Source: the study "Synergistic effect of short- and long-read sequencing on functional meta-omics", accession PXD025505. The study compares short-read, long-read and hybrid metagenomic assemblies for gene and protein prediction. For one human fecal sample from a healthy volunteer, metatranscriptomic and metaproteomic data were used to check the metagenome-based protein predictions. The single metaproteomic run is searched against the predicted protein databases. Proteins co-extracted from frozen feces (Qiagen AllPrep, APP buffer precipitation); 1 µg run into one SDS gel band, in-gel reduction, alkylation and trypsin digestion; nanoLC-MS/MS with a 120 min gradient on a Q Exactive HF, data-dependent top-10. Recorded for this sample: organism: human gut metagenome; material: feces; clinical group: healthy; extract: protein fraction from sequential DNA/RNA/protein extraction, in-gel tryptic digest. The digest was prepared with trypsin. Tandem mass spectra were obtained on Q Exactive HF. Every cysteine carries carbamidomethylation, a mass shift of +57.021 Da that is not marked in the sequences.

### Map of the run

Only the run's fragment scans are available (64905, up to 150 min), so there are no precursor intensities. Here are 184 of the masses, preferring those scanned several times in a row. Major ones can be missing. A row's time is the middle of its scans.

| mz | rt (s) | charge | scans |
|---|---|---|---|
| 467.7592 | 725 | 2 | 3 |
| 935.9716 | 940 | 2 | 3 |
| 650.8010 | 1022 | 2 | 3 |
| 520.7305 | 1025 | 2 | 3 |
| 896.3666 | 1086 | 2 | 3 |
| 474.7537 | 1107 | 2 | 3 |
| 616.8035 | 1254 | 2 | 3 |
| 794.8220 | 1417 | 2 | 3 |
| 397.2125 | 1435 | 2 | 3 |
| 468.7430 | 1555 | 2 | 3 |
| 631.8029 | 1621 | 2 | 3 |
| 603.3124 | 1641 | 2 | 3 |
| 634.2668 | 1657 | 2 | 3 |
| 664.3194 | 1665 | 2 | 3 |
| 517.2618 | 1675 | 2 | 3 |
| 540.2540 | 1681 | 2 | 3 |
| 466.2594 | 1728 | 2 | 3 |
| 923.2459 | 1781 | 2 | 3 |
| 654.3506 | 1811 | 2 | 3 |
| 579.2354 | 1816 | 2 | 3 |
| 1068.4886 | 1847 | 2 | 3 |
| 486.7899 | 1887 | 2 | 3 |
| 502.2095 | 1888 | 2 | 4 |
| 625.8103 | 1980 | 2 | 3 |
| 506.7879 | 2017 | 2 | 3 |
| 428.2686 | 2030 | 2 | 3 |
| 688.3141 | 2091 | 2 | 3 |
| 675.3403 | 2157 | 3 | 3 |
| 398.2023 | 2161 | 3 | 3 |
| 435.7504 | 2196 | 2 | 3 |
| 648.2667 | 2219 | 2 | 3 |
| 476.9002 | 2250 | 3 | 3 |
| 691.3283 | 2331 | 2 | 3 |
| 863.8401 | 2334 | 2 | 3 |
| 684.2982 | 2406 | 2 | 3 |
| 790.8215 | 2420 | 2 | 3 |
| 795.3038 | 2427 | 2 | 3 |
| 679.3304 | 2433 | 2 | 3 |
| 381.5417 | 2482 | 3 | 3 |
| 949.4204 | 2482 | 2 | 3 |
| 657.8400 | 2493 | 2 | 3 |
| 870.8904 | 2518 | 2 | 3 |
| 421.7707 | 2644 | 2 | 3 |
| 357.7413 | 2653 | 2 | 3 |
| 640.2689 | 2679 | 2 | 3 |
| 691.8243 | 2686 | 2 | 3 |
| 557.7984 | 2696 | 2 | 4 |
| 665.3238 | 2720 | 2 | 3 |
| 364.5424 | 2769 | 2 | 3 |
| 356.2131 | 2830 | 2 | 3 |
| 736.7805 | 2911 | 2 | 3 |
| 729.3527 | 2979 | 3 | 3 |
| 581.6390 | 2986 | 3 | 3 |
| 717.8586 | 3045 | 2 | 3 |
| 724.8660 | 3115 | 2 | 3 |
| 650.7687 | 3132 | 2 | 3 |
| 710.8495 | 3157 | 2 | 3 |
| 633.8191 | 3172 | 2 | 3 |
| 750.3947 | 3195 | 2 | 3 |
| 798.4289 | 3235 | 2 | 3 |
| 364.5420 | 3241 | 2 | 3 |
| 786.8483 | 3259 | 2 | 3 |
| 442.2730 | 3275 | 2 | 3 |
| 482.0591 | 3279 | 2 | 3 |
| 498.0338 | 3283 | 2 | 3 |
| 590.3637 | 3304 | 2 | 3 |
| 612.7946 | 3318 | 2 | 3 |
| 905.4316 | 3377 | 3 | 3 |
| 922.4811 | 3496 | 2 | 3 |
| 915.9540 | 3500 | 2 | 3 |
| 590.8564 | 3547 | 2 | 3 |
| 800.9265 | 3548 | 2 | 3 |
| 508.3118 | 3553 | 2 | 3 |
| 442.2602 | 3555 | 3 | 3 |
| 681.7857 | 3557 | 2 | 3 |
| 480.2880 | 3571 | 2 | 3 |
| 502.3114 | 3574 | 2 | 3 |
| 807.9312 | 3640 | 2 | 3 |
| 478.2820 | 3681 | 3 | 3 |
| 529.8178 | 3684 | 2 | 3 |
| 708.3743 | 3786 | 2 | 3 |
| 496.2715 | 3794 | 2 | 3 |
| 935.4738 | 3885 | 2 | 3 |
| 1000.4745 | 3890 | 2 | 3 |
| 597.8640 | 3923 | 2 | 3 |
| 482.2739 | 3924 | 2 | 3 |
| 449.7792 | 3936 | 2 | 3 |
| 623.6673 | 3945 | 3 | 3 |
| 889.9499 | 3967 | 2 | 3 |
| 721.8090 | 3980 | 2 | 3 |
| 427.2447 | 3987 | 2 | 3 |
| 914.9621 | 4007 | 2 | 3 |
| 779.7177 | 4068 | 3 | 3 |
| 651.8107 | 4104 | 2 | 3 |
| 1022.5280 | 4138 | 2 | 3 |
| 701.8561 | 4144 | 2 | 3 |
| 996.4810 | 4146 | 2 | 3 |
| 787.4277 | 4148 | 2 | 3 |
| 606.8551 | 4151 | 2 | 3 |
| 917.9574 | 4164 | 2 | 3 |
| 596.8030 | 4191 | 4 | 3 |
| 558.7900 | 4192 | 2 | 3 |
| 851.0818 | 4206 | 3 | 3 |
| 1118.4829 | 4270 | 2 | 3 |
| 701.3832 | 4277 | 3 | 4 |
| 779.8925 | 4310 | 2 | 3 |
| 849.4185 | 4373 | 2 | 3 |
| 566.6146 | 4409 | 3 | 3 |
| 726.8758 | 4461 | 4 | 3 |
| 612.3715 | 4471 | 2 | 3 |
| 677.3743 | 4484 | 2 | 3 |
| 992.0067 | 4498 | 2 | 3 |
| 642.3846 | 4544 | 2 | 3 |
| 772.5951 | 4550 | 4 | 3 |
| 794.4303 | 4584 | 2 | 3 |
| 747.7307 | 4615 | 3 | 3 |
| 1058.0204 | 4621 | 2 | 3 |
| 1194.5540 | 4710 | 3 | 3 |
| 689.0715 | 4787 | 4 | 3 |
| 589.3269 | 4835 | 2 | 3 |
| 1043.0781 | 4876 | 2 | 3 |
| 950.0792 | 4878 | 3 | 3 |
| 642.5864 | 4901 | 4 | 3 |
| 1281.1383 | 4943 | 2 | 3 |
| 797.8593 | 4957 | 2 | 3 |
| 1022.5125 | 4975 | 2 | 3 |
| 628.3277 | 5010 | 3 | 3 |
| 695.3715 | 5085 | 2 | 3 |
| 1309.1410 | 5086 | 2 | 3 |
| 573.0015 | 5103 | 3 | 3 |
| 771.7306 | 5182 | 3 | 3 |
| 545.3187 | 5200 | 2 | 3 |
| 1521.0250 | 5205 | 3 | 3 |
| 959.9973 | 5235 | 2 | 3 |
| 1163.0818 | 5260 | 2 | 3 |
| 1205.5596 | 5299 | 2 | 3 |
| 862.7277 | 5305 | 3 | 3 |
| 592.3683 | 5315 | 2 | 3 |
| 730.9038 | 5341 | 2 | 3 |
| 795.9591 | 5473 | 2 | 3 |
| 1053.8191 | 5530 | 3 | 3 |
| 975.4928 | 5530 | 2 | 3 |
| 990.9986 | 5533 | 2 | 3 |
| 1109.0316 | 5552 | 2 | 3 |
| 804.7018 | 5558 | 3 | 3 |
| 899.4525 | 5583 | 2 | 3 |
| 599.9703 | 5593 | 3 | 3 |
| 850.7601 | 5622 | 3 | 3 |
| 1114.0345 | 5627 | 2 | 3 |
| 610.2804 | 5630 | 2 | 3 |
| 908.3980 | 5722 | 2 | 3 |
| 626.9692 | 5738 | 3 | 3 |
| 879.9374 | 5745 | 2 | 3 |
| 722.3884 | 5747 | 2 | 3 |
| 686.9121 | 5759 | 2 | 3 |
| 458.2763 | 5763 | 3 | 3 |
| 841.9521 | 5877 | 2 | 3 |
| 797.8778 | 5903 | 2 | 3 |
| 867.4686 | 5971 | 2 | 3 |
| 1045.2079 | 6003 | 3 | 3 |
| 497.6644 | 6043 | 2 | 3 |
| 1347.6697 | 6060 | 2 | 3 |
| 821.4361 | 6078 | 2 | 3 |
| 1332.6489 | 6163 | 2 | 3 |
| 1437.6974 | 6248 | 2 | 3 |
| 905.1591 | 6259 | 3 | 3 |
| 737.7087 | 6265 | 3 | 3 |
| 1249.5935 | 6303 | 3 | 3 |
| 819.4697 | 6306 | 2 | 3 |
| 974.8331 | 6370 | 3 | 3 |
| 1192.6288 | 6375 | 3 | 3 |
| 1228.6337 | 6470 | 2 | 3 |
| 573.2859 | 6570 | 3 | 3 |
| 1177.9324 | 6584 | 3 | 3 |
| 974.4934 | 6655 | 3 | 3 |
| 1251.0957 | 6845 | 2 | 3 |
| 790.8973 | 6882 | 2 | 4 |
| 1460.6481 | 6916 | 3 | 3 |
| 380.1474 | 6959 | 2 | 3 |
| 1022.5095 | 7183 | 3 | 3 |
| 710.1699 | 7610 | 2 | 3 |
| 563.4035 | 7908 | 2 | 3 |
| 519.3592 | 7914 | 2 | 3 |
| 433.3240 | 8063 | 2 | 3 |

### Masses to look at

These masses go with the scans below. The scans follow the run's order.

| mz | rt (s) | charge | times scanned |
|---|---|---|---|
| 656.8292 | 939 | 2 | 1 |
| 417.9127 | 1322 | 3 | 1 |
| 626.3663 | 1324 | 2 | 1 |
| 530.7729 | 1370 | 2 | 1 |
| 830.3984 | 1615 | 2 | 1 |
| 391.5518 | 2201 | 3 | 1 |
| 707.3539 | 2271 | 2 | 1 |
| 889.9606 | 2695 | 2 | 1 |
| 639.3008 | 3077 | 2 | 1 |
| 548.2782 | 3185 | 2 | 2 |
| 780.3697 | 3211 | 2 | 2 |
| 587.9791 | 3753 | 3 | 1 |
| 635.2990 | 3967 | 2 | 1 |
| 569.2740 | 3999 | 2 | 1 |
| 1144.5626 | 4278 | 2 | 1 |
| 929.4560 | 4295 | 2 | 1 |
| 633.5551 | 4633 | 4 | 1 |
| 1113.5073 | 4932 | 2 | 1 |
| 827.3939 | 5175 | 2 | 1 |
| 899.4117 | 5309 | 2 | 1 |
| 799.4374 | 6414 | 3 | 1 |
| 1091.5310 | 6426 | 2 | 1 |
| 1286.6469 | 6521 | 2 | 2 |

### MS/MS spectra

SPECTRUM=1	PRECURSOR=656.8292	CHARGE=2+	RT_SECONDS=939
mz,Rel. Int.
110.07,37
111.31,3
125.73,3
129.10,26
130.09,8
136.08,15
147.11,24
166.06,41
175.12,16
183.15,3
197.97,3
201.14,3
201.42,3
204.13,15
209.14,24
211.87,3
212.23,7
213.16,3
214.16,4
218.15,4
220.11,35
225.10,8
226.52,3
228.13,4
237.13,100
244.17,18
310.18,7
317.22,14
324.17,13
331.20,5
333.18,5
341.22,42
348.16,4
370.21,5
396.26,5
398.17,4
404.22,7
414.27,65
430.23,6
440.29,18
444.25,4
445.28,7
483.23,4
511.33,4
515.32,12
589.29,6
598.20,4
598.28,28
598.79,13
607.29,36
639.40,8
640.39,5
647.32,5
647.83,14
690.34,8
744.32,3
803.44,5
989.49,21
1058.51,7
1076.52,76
Fragment ions: 147.11 y1 | 333.18 y3 | 404.22 y4 | 589.29 y6 | 690.34 y7 | 803.44 y8 | 989.49 y10 | 1076.52 y11 | 607.29 y12++ | 237.13 b2 | 324.17 b3 | 129.10 y1-H2O | 130.09 y1-NH3 | 1058.51 y11-H2O | 598.28 y12-H2O++ | 209.14 a2 | 647.83 p-H2O++ | 225.10 internal HS | 110.07 imm(H)
Possible peptides:
1. VHSGEITNAAGEK (prob. 0.99)

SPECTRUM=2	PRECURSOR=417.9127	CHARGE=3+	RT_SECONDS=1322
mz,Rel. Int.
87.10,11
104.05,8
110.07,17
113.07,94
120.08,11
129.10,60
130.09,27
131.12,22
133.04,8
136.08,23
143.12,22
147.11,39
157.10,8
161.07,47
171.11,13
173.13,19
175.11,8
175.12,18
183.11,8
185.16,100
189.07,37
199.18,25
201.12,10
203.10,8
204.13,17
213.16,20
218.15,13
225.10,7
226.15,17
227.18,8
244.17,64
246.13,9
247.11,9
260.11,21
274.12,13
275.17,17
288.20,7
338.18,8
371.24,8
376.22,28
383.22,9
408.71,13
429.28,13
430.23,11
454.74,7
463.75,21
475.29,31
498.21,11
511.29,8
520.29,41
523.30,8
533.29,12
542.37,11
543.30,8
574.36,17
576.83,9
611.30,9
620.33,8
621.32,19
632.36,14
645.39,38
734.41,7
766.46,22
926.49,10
Fragment ions: 147.11 y1 | 244.17 y2 | 429.28 y4 | 542.37 y5 | 766.46 y7 | 926.49 y8 | 463.75 y8++ | 520.29 y9++ | 576.83 y10++ | 213.16 b2 | 129.10 y1-H2O | 130.09 y1-NH3 | 226.15 y2-H2O | 454.74 y8-H2O++ | 511.29 y9-H2O++ | 185.16 a2 | 338.18 internal SHL | 498.21 internal LCSH | 110.07 imm(H) | 133.04 imm(C(cam))
Possible peptides:
1. VILCSHLGKPK (prob. 0.99)

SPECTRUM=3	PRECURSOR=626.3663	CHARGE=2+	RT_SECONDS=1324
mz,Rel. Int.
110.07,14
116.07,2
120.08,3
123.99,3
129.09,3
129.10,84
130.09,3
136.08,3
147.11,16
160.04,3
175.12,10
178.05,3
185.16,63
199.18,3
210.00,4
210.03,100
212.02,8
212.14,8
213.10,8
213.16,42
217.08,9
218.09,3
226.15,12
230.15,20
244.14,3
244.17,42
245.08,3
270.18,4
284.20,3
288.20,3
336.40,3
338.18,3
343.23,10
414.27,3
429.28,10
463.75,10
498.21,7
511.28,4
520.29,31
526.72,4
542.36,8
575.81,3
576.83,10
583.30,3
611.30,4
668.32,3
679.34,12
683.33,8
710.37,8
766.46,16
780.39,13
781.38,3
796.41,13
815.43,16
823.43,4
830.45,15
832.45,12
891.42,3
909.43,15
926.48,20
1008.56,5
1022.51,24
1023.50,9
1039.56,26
The same neutral mass as scan 2, at another charge and at about the same time. Recurring here: scan 2's y2, y4, y5, y7, y8, y8++, y9++ and y10++.
Fragment ions: 147.11 y1 | 244.17 y2 | 429.28 y4 | 542.36 y5 | 766.46 y7 | 926.48 y8 | 463.75 y8++ | 1039.56 y9 | 520.29 y9++ | 576.83 y10++ | 213.16 b2 | 710.37 b6 | 823.43 b7 | 1008.56 b9 | 129.10 y1-H2O | 130.09 y1-NH3 | 226.15 y2-H2O | 511.28 y9-H2O++ | 185.16 a2 | 338.18 internal SHL | 498.21 internal LCSH | 110.07 imm(H)
Possible peptides:
1. VILCSHLGKPK (prob. 0.99)

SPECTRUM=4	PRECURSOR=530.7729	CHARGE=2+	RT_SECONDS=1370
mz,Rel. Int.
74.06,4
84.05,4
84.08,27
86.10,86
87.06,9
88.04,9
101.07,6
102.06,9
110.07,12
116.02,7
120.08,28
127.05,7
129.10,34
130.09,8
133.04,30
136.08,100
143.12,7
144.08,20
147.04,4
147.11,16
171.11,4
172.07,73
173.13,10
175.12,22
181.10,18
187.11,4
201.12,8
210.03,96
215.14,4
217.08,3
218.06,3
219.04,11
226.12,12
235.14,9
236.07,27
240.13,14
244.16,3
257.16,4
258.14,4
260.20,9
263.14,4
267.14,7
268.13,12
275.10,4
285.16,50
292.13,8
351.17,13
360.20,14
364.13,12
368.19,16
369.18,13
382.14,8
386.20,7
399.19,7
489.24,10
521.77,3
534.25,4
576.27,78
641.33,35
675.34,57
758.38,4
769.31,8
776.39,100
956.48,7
Fragment ions: 147.11 y1 | 576.27 y4 | 675.34 y5 | 776.39 y6 | 172.07 b2 | 285.16 b3 | 386.20 b4 | 129.10 y1-H2O | 130.09 y1-NH3 | 758.38 y6-H2O | 267.14 b3-H2O | 268.13 b3-NH3 | 368.19 b4-H2O | 369.18 b4-NH3 | 144.08 a2 | 257.16 a3 | 521.77 p-H2O++ | 173.13 internal TV-CO | 201.12 internal TV | 215.14 internal IT | 74.06 imm(T) | 84.05 imm(E-H2O) | 84.08 imm(K-NH3) | 86.10 imm(L/I) | 87.06 imm(N) | 102.06 imm(E) | 110.07 imm(H) | 136.08 imm(Y)
Possible peptides:
1. GNITVEYHK (prob. 0.70)

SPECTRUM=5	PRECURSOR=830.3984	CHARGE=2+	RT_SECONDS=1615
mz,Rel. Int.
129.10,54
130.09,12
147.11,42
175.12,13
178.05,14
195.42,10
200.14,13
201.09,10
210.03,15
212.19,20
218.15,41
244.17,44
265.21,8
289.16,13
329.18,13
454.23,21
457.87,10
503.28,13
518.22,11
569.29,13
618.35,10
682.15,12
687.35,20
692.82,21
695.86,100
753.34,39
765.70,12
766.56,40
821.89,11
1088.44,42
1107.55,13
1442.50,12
Fragment ions: 147.11 y1 | 454.23 y4 | 753.34 y7 | 1088.44 y10 | 200.14 b2 | 129.10 y1-H2O | 130.09 y1-NH3 | 821.89 p-NH3++
Possible peptides:
1. KATATVDGYPSDYGSK (prob. 0.90)

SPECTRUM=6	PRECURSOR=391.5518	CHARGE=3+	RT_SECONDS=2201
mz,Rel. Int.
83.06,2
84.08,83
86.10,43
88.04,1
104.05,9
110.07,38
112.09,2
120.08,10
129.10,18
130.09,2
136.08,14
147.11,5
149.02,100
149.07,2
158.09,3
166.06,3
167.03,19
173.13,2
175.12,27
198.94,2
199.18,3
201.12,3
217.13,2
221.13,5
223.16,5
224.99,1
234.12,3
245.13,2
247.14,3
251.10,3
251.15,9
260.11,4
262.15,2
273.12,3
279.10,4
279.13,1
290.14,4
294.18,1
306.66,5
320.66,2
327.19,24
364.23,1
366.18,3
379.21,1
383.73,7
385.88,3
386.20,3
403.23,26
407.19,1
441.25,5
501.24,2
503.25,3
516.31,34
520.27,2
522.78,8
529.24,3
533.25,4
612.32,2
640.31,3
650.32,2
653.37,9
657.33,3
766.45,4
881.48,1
Fragment ions: 175.12 y1 | 290.14 y2 | 403.23 y3 | 516.31 y4 | 653.37 y5 | 327.19 y5++ | 766.45 y6 | 383.73 y6++ | 881.48 y7 | 441.25 y7++ | 522.78 y8++ | 407.19 b3 | 520.27 b4 | 657.33 b5 | 158.09 y1-NH3 | 273.12 y2-NH3 | 386.20 y3-NH3 | 503.25 b4-NH3 | 640.31 b5-NH3 | 320.66 b5-NH3++ | 385.88 p-NH3+++ | 223.16 internal LH-CO | 251.10 internal YD-CO | 251.15 internal LH | 279.10 internal YD | 364.23 internal LHI | 366.18 internal DLH | 529.24 internal YDLH | 84.08 imm(K-NH3) | 86.10 imm(L/I) | 88.04 imm(D) | 110.07 imm(H) | 112.09 imm(R-NH3) | 136.08 imm(Y)
Possible peptides:
1. KYDLHIIDR (prob. 0.99)

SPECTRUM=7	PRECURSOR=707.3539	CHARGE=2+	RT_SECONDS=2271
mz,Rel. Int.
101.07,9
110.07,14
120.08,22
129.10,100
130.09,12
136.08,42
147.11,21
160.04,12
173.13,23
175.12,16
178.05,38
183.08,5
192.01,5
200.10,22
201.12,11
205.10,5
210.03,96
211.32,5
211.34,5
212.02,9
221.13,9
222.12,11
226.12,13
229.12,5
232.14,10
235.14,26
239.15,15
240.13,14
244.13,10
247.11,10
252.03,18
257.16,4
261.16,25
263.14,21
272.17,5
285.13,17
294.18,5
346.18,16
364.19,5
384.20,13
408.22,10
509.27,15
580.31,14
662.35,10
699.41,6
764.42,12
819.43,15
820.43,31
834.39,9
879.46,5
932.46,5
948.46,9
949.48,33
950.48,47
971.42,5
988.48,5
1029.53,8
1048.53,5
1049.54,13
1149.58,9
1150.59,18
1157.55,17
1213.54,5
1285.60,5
Fragment ions: 147.11 y1 | 261.16 y2 | 408.22 y3 | 509.27 y4 | 580.31 y5 | 764.42 y7 | 879.46 y8 | 1157.55 y10 | 1285.60 y11 | 257.16 b2 | 834.39 b7 | 129.10 y1-H2O | 130.09 y1-NH3 | 244.13 y2-NH3 | 239.15 b2-H2O | 240.13 b2-NH3 | 988.48 b9-H2O | 101.07 imm(Q) | 120.08 imm(F) | 136.08 imm(Y)
Possible peptides:
1. KQYDDAIATFNK (prob. 0.99)

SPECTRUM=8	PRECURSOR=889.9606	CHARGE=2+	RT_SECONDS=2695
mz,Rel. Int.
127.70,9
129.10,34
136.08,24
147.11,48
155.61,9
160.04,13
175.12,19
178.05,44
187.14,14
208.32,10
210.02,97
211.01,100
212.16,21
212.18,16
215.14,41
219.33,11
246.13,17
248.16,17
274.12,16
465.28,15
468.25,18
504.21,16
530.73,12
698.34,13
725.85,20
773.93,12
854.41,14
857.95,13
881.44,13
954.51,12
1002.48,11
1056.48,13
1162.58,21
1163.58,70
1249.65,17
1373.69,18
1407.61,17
Fragment ions: 147.11 y1 | 248.16 y2 | 468.25 y4 | 698.34 y6 | 854.41 y8 | 725.85 y13++ | 215.14 b2 | 465.28 b4 | 129.10 y1-H2O | 1249.65 y12-CH4SO | 187.14 a2 | 136.08 imm(Y)
Possible peptides:
1. TLIHNM(+15.99)VVGVTEGYTK at M+1 (prob. 0.99)

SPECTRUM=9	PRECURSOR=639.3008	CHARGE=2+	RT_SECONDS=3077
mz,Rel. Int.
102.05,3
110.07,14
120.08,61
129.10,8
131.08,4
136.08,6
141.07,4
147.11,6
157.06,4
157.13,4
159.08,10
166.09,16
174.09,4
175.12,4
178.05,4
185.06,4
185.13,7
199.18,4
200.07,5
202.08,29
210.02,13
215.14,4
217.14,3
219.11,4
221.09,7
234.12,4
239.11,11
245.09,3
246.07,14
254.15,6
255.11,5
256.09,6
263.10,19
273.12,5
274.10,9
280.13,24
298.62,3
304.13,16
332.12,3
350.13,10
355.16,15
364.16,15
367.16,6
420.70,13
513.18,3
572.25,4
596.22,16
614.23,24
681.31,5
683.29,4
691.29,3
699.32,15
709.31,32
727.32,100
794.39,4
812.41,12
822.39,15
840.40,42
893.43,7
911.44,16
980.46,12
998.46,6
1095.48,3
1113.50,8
Fragment ions: 166.09 y1 | 280.13 y2 | 367.16 y3 | 239.11 b2 | 513.18 b5 | 614.23 b6 | 727.32 b7 | 364.16 b7++ | 840.40 b8 | 420.70 b8++ | 911.44 b9 | 998.46 b10 | 263.10 y2-NH3 | 350.13 y3-NH3 | 596.22 b6-H2O | 298.62 b6-H2O++ | 709.31 b7-H2O | 355.16 b7-H2O++ | 822.39 b8-H2O | 893.43 b9-H2O | 980.46 b10-H2O | 1095.48 b11-NH3 | 699.32 a7 | 812.41 a8 | 131.08 internal GT-CO | 141.07 internal GT-H2O | 157.13 internal IA-CO | 159.08 internal GT | 174.09 internal SN-CO | 185.13 internal IA | 202.08 internal SN | 215.14 internal TL | 255.11 internal ASN-H2O | 273.12 internal ASN | 110.07 imm(H) | 120.08 imm(F)
Possible peptides:
1. HTCGGTLIASNF (prob. 0.99)

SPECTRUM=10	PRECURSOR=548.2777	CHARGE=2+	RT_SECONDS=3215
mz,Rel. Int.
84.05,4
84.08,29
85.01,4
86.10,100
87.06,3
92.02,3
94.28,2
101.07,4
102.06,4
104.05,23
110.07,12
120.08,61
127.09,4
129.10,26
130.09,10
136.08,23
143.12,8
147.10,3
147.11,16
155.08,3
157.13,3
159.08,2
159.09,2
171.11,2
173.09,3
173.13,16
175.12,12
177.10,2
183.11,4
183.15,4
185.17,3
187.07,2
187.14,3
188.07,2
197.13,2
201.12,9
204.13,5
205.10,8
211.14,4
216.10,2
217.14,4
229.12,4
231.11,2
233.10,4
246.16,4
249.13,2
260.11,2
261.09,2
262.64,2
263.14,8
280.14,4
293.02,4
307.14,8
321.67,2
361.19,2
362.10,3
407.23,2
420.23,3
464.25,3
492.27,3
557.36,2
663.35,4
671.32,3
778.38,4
Fragment ions: 147.11 y1 | 307.14 y2 | 420.23 y3 | 663.35 y6 | 778.38 y7 | 205.10 b2 | 129.10 y1-H2O | 130.09 y1-NH3 | 177.10 a2 | 143.12 internal GL-CO | 155.08 internal AT-H2O | 159.08 internal DA-CO | 171.11 internal GL | 173.09 internal AT | 187.07 internal DA | 201.12 internal LD-CO | 229.12 internal LD | 84.08 imm(K-NH3) | 86.10 imm(L/I) | 120.08 imm(F)
Possible peptides:
1. FGLDAATICK (prob. 0.99)

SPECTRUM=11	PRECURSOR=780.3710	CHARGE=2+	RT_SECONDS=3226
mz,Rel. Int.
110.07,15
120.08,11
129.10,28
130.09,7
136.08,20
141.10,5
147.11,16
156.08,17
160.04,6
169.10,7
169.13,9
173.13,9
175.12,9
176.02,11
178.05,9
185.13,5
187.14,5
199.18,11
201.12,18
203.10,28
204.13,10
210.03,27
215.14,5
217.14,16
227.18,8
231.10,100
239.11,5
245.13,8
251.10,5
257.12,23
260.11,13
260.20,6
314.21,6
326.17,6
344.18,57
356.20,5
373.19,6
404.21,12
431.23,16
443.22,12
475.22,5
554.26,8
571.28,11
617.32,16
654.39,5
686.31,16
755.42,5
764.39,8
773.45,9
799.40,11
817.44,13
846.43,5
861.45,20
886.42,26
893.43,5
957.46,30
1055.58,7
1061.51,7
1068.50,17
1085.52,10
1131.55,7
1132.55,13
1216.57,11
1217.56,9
Fragment ions: 156.08 y1 | 257.12 y2 | 356.20 y3 | 443.22 y4 | 571.28 y5 | 686.31 y6 | 886.42 y8 | 957.46 y9 | 1085.52 y10 | 1216.57 y11 | 231.10 b2 | 344.18 b3 | 475.22 b4 | 239.11 y2-H2O | 554.26 y5-NH3 | 1068.50 y10-NH3 | 326.17 b3-H2O | 203.10 a2 | 173.13 internal SL-CO | 201.12 internal SL | 217.14 internal LM-CO | 245.13 internal LM | 260.11 internal MQ | 373.19 internal LMQ | 110.07 imm(H)
Possible peptides:
1. TELMQASLDQSVTH (prob. 0.99)

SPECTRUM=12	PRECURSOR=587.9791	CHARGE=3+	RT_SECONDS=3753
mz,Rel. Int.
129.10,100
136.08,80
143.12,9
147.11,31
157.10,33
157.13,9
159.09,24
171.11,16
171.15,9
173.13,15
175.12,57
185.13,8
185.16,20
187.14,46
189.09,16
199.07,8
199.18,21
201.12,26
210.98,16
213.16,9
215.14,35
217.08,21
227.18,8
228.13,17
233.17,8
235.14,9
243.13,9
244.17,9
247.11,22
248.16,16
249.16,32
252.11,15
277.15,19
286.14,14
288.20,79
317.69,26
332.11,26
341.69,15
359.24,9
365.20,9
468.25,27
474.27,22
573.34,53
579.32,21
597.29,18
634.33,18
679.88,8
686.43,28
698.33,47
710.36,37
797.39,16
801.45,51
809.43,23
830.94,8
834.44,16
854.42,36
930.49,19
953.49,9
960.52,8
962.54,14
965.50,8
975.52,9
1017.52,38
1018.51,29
Fragment ions: 147.11 y1 | 248.16 y2 | 468.25 y4 | 597.29 y5 | 698.33 y6 | 854.42 y8 | 953.49 y9 | 830.94 y15++ | 215.14 b2 | 579.32 b5 | 710.36 b6 | 809.43 b7 | 129.10 y1-H2O | 187.14 a2 | 365.20 internal IHN | 136.08 imm(Y)
Possible peptides:
1. TLIHNMVVGVTEGYTK (prob. 0.99)

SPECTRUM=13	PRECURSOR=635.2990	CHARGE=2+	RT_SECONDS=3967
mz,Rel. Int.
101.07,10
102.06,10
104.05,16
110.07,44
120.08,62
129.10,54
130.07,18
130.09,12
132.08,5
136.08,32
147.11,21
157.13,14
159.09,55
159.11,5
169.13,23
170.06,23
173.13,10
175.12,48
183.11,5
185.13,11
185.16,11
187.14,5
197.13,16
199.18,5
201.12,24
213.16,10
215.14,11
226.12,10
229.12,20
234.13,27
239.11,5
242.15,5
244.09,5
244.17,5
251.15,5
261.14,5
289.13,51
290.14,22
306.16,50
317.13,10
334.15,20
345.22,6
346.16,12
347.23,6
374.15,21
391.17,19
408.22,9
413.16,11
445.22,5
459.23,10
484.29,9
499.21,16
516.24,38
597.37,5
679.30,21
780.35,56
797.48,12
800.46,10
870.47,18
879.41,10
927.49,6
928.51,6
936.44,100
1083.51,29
Fragment ions: 175.12 y1 | 290.14 y2 | 516.24 y4 | 679.30 y5 | 780.35 y6 | 879.41 y7 | 936.44 y8 | 1083.51 y9 | 334.15 b2 | 391.17 b3 | 499.21 y4-NH3 | 306.16 a2 | 173.13 internal VT-CO | 183.11 internal VT-H2O | 201.12 internal VT | 102.06 imm(E) | 120.08 imm(F) | 136.08 imm(Y) | 159.09 imm(W)
Possible peptides:
1. WFGVTYPEDR (prob. 0.99)

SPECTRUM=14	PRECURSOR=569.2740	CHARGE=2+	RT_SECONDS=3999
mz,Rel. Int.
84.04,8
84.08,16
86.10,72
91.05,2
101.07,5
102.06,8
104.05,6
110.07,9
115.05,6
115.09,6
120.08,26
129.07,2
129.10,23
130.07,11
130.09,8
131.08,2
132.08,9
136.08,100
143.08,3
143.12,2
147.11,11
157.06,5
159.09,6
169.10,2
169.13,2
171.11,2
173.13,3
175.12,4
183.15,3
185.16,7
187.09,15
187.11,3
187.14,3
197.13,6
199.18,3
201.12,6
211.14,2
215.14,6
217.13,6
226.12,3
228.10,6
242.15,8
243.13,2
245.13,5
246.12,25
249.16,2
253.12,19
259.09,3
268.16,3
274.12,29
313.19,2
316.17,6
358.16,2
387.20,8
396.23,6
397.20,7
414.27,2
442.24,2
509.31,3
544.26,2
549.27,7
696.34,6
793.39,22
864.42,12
Fragment ions: 147.11 y1 | 549.27 y5 | 696.34 y6 | 793.39 y7 | 397.20 y7++ | 864.42 y8 | 274.12 b2 | 129.10 y1-H2O | 130.09 y1-NH3 | 246.12 a2 | 316.17 internal APF | 387.20 internal APFA | 84.04 imm(E-H2O) | 84.08 imm(K-NH3) | 102.06 imm(E) | 104.05 imm(M) | 120.08 imm(F) | 159.09 imm(W)
Possible peptides:
1. SWAPFAAMEK (prob. 0.99)

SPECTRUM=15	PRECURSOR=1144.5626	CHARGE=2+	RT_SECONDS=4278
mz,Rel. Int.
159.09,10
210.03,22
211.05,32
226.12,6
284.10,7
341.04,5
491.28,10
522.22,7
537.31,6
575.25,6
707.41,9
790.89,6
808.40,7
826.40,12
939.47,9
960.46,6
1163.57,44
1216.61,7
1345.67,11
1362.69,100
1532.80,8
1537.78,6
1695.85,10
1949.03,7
Fragment ions: 537.31 y4 | 707.41 y6 | 1362.69 y13 | 1532.80 y15 | 1695.85 y16 | 1345.67 y13-NH3 | 575.25 b6-H2O
Possible peptides:
1. AYN(+0.98)GSVYGIPSTGNAQGIIYNK (prob. 0.60)

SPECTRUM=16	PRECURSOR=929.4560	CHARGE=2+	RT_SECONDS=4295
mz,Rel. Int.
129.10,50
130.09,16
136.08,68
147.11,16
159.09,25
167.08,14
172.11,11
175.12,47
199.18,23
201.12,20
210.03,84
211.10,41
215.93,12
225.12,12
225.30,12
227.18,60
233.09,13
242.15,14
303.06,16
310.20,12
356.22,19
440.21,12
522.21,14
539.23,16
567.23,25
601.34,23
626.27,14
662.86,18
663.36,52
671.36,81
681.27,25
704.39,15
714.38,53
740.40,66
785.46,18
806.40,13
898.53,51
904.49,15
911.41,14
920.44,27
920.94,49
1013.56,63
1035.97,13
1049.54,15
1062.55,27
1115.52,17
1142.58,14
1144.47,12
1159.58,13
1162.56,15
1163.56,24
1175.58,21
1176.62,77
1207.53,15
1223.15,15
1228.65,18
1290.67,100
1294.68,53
Fragment ions: 175.12 y1 | 601.34 y6 | 785.46 y8 | 898.53 y9 | 1013.56 y10 | 1176.62 y11 | 1290.67 y12 | 714.38 y13++ | 567.23 b5 | 681.27 b6 | 1159.58 y11-NH3 | 539.23 a5 | 920.44 p-NH3++ | 242.15 internal ALG | 136.08 imm(Y) | 159.09 imm(W) | 920.94 p-NH3++ iso1
Possible peptides:
1. WGDAHNYDLAINAALGR at M+1 (prob. 0.99)

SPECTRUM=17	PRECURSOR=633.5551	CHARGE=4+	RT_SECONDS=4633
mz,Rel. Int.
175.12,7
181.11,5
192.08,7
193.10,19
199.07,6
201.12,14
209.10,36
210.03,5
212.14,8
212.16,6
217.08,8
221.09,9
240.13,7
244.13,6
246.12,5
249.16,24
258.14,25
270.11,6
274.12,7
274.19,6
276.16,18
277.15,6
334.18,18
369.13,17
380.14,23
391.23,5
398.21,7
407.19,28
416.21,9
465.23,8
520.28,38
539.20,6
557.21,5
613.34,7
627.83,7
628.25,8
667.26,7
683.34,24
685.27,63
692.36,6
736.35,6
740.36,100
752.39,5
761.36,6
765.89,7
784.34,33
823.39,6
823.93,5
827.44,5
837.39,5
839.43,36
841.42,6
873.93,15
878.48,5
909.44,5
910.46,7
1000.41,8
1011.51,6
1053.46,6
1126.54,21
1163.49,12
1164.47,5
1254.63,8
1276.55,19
Fragment ions: 276.16 y2 | 407.19 y3 | 520.28 y4 | 683.34 y5 | 740.36 y6 | 839.43 y7 | 910.46 y8 | 1011.51 y9 | 1126.54 y10 | 1254.63 y11 | 627.83 y11++ | 765.89 y13++ | 873.93 y15++ | 209.10 b2 | 369.13 b3 | 557.21 b5 | 628.25 b6 | 685.27 b7 | 784.34 b8 | 1000.41 b10 | 1163.49 b11 | 1276.55 b12 | 258.14 y2-H2O | 539.20 b5-H2O | 270.11 b5-H2O++ | 667.26 b7-H2O | 837.39 b16-H2O++ | 181.11 a2 | 193.10 internal GY-CO | 199.07 internal TD-H2O | 201.12 internal VT | 217.08 internal TD | 221.09 internal GY | 244.13 internal KD | 249.16 internal YI-CO | 277.15 internal YI | 334.18 internal GYL | 380.14 internal TDY | 416.21 internal KDTA
Possible peptides:
1. AHCSTAGVTDYIKDTAVGYLMEK at M+1 (prob. 0.99)

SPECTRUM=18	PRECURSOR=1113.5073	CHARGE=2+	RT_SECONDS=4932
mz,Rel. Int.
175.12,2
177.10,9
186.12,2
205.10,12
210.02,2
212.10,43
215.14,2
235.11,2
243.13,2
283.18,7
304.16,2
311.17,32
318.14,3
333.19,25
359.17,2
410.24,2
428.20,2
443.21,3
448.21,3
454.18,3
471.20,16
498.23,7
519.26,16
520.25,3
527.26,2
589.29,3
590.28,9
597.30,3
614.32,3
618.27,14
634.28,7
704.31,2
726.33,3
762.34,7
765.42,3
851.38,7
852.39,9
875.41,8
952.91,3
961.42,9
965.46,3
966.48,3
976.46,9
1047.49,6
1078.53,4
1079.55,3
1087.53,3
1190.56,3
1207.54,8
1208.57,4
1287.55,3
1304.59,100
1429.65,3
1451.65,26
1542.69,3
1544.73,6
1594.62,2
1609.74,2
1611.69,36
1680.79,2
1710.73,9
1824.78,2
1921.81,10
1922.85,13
Fragment ions: 175.12 y1 | 333.19 y3 | 448.21 y4 | 519.26 y5 | 634.28 y6 | 762.34 y7 | 875.41 y8 | 976.46 y9 | 1047.49 y10 | 1207.54 y11 | 1304.59 y12 | 1451.65 y13 | 726.33 y13++ | 1611.69 y14 | 1710.73 y15 | 1824.78 y16 | 961.42 y17++ | 205.10 b2 | 304.16 b3 | 614.32 b6 | 1287.55 y12-NH3 | 952.91 y17-NH3++ | 498.23 b5-NH3 | 597.30 b6-NH3 | 177.10 a2 | 212.10 internal PN | 215.14 internal TL | 311.17 internal VPN | 410.24 internal VPNV | 471.20 internal PNVC | 618.27 internal PNVCF
Possible peptides:
1. GFVPNVCFPCATLQDADTGR at M+1 (prob. 0.98)

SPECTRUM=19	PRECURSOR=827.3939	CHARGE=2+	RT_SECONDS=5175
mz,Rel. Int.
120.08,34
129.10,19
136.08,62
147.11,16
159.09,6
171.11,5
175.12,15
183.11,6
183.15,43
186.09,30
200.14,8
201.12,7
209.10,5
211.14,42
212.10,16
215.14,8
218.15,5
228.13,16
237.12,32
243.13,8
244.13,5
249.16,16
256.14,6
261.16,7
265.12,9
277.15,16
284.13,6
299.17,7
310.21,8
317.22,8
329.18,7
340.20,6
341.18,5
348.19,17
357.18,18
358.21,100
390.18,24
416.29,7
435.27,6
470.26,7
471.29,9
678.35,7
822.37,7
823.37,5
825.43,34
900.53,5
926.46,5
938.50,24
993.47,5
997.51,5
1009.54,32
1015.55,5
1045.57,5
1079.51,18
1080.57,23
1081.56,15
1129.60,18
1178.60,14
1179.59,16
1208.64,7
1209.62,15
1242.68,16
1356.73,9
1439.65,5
Fragment ions: 175.12 y1 | 435.27 y3 | 678.35 y6 | 825.43 y7 | 938.50 y8 | 1009.54 y9 | 1080.57 y10 | 1209.62 y11 | 120.08 imm(F)
Possible peptides:
1. GGTGGDEAAIFAGDLFR (prob. 0.95)

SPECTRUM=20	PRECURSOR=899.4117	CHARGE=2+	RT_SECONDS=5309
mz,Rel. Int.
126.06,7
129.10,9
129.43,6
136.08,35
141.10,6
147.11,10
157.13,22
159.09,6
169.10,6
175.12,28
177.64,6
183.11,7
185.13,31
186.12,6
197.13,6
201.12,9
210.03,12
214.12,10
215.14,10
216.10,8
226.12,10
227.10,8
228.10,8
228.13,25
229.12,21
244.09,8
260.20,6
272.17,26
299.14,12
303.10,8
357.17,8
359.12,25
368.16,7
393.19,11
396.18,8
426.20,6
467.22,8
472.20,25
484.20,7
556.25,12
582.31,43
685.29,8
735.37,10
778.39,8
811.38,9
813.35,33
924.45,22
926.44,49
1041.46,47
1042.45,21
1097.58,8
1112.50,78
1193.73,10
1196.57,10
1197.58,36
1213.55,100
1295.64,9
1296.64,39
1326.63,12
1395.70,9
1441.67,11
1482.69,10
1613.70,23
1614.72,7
Fragment ions: 175.12 y1 | 393.19 y3 | 556.25 y4 | 685.29 y5 | 813.35 y6 | 926.44 y7 | 1041.46 y8 | 1112.50 y9 | 1213.55 y10 | 1326.63 y11 | 1441.67 y12 | 1613.70 y14 | 185.13 b2 | 357.17 b4 | 472.20 b5 | 157.13 a2 | 197.13 internal LT-H2O | 201.12 internal DL-CO | 215.14 internal LT | 229.12 internal DL | 244.09 internal AGD | 359.12 internal AGDD | 136.08 imm(Y)
Possible peptides:
1. IAGDDLTADIQEYMSR (prob. 0.90)

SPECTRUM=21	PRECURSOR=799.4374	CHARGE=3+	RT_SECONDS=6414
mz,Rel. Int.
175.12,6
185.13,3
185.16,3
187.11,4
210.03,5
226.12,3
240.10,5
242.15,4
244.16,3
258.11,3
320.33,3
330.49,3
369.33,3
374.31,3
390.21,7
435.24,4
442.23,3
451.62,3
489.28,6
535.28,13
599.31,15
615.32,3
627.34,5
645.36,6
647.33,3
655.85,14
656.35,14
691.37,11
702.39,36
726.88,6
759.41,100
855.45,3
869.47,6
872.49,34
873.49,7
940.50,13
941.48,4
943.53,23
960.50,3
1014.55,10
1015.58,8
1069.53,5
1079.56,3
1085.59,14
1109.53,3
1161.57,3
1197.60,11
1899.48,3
Fragment ions: 175.12 y1 | 390.21 y4 | 489.28 y5 | 645.36 y7 | 702.39 y8 | 759.41 y9 | 872.49 y10 | 943.53 y11 | 1014.55 y12 | 1085.59 y13 | 627.34 b6 | 869.47 b8 | 435.24 b8++ | 940.50 b9 | 1069.53 b10 | 535.28 b10++ | 1197.60 b11 | 599.31 b11++ | 655.85 b12++ | 691.37 b13++ | 726.88 b14++ | 855.45 y10-NH3 | 647.33 b12-NH3++ | 187.11 a2 | 185.13 internal LA | 240.10 internal EQ-H2O | 242.15 internal QL | 258.11 internal EQ | 442.23 internal LAEQ | 656.35 b12++ iso1
Possible peptides:
1. DVNKGIELAEQLAAALGGGVVGASR at M+1 (prob. 0.99)

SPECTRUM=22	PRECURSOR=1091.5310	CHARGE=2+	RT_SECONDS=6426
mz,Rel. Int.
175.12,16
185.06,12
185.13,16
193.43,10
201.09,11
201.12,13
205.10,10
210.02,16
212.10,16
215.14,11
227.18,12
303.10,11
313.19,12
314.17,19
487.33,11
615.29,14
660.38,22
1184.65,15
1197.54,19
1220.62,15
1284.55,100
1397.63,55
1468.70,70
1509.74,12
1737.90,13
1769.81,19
Fragment ions: 175.12 y1 | 660.38 y6 | 1197.54 y10 | 1284.55 y11 | 1468.70 y13 | 1769.81 y16 | 185.13 b2 | 314.17 b3 | 615.29 b6 | 201.09 internal AE | 201.12 internal IS
Possible peptides:
1. LAEVSDVAISCFDDMVAALR (prob. 0.90)

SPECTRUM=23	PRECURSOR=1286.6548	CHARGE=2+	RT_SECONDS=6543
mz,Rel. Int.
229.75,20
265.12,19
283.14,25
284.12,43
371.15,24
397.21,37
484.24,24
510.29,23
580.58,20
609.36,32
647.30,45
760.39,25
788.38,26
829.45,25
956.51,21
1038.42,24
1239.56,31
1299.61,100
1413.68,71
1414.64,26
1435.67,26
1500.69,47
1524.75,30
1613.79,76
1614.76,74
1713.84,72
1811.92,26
Fragment ions: 956.51 y8 | 1299.61 y11 | 1413.68 y12 | 1500.69 y13 | 1613.79 y14 | 1811.92 y16 | 647.30 b6 | 760.39 b7 | 284.12 internal PN(+0.98)A | 371.15 internal SPN(+0.98)A | 397.21 internal PN(+0.98)AI | 510.29 internal PN(+0.98)AIL
Possible peptides:
1. YSPN(+0.98)AILVVISNPMDTMTYLSLK at M+1 (prob. 0.90)

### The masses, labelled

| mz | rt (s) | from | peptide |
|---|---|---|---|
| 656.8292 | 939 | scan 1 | VHSGEITNAAGEK |
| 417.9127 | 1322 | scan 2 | VILCSHLGKPK |
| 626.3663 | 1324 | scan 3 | VILCSHLGKPK |
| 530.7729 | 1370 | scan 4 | GNITVEYHK (uncertain) |
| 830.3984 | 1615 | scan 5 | KATATVDGYPSDYGSK |
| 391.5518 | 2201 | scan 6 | KYDLHIIDR |
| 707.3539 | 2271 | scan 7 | KQYDDAIATFNK |
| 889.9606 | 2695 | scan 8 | TLIHNM(+15.99)VVGVTEGYTK at M+1 |
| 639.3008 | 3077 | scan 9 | HTCGGTLIASNF |
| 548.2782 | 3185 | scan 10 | FGLDAATICK |
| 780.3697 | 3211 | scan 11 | TELMQASLDQSVTH |
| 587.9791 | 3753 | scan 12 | TLIHNMVVGVTEGYTK |
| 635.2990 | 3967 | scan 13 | WFGVTYPEDR |
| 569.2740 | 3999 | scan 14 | SWAPFAAMEK |
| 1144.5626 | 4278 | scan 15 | AYN(+0.98)GSVYGIPSTGNAQGIIYNK (uncertain) |
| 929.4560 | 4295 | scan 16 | WGDAHNYDLAINAALGR at M+1 |
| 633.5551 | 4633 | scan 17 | AHCSTAGVTDYIKDTAVGYLMEK at M+1 |
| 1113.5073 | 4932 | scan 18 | GFVPNVCFPCATLQDADTGR at M+1 |
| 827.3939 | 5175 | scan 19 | GGTGGDEAAIFAGDLFR |
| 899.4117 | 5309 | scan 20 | IAGDDLTADIQEYMSR |
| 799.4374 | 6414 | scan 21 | DVNKGIELAEQLAAALGGGVVGASR at M+1 |
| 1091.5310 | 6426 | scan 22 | LAEVSDVAISCFDDMVAALR |
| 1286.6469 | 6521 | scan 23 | YSPN(+0.98)AILVVISNPMDTMTYLSLK at M+1 |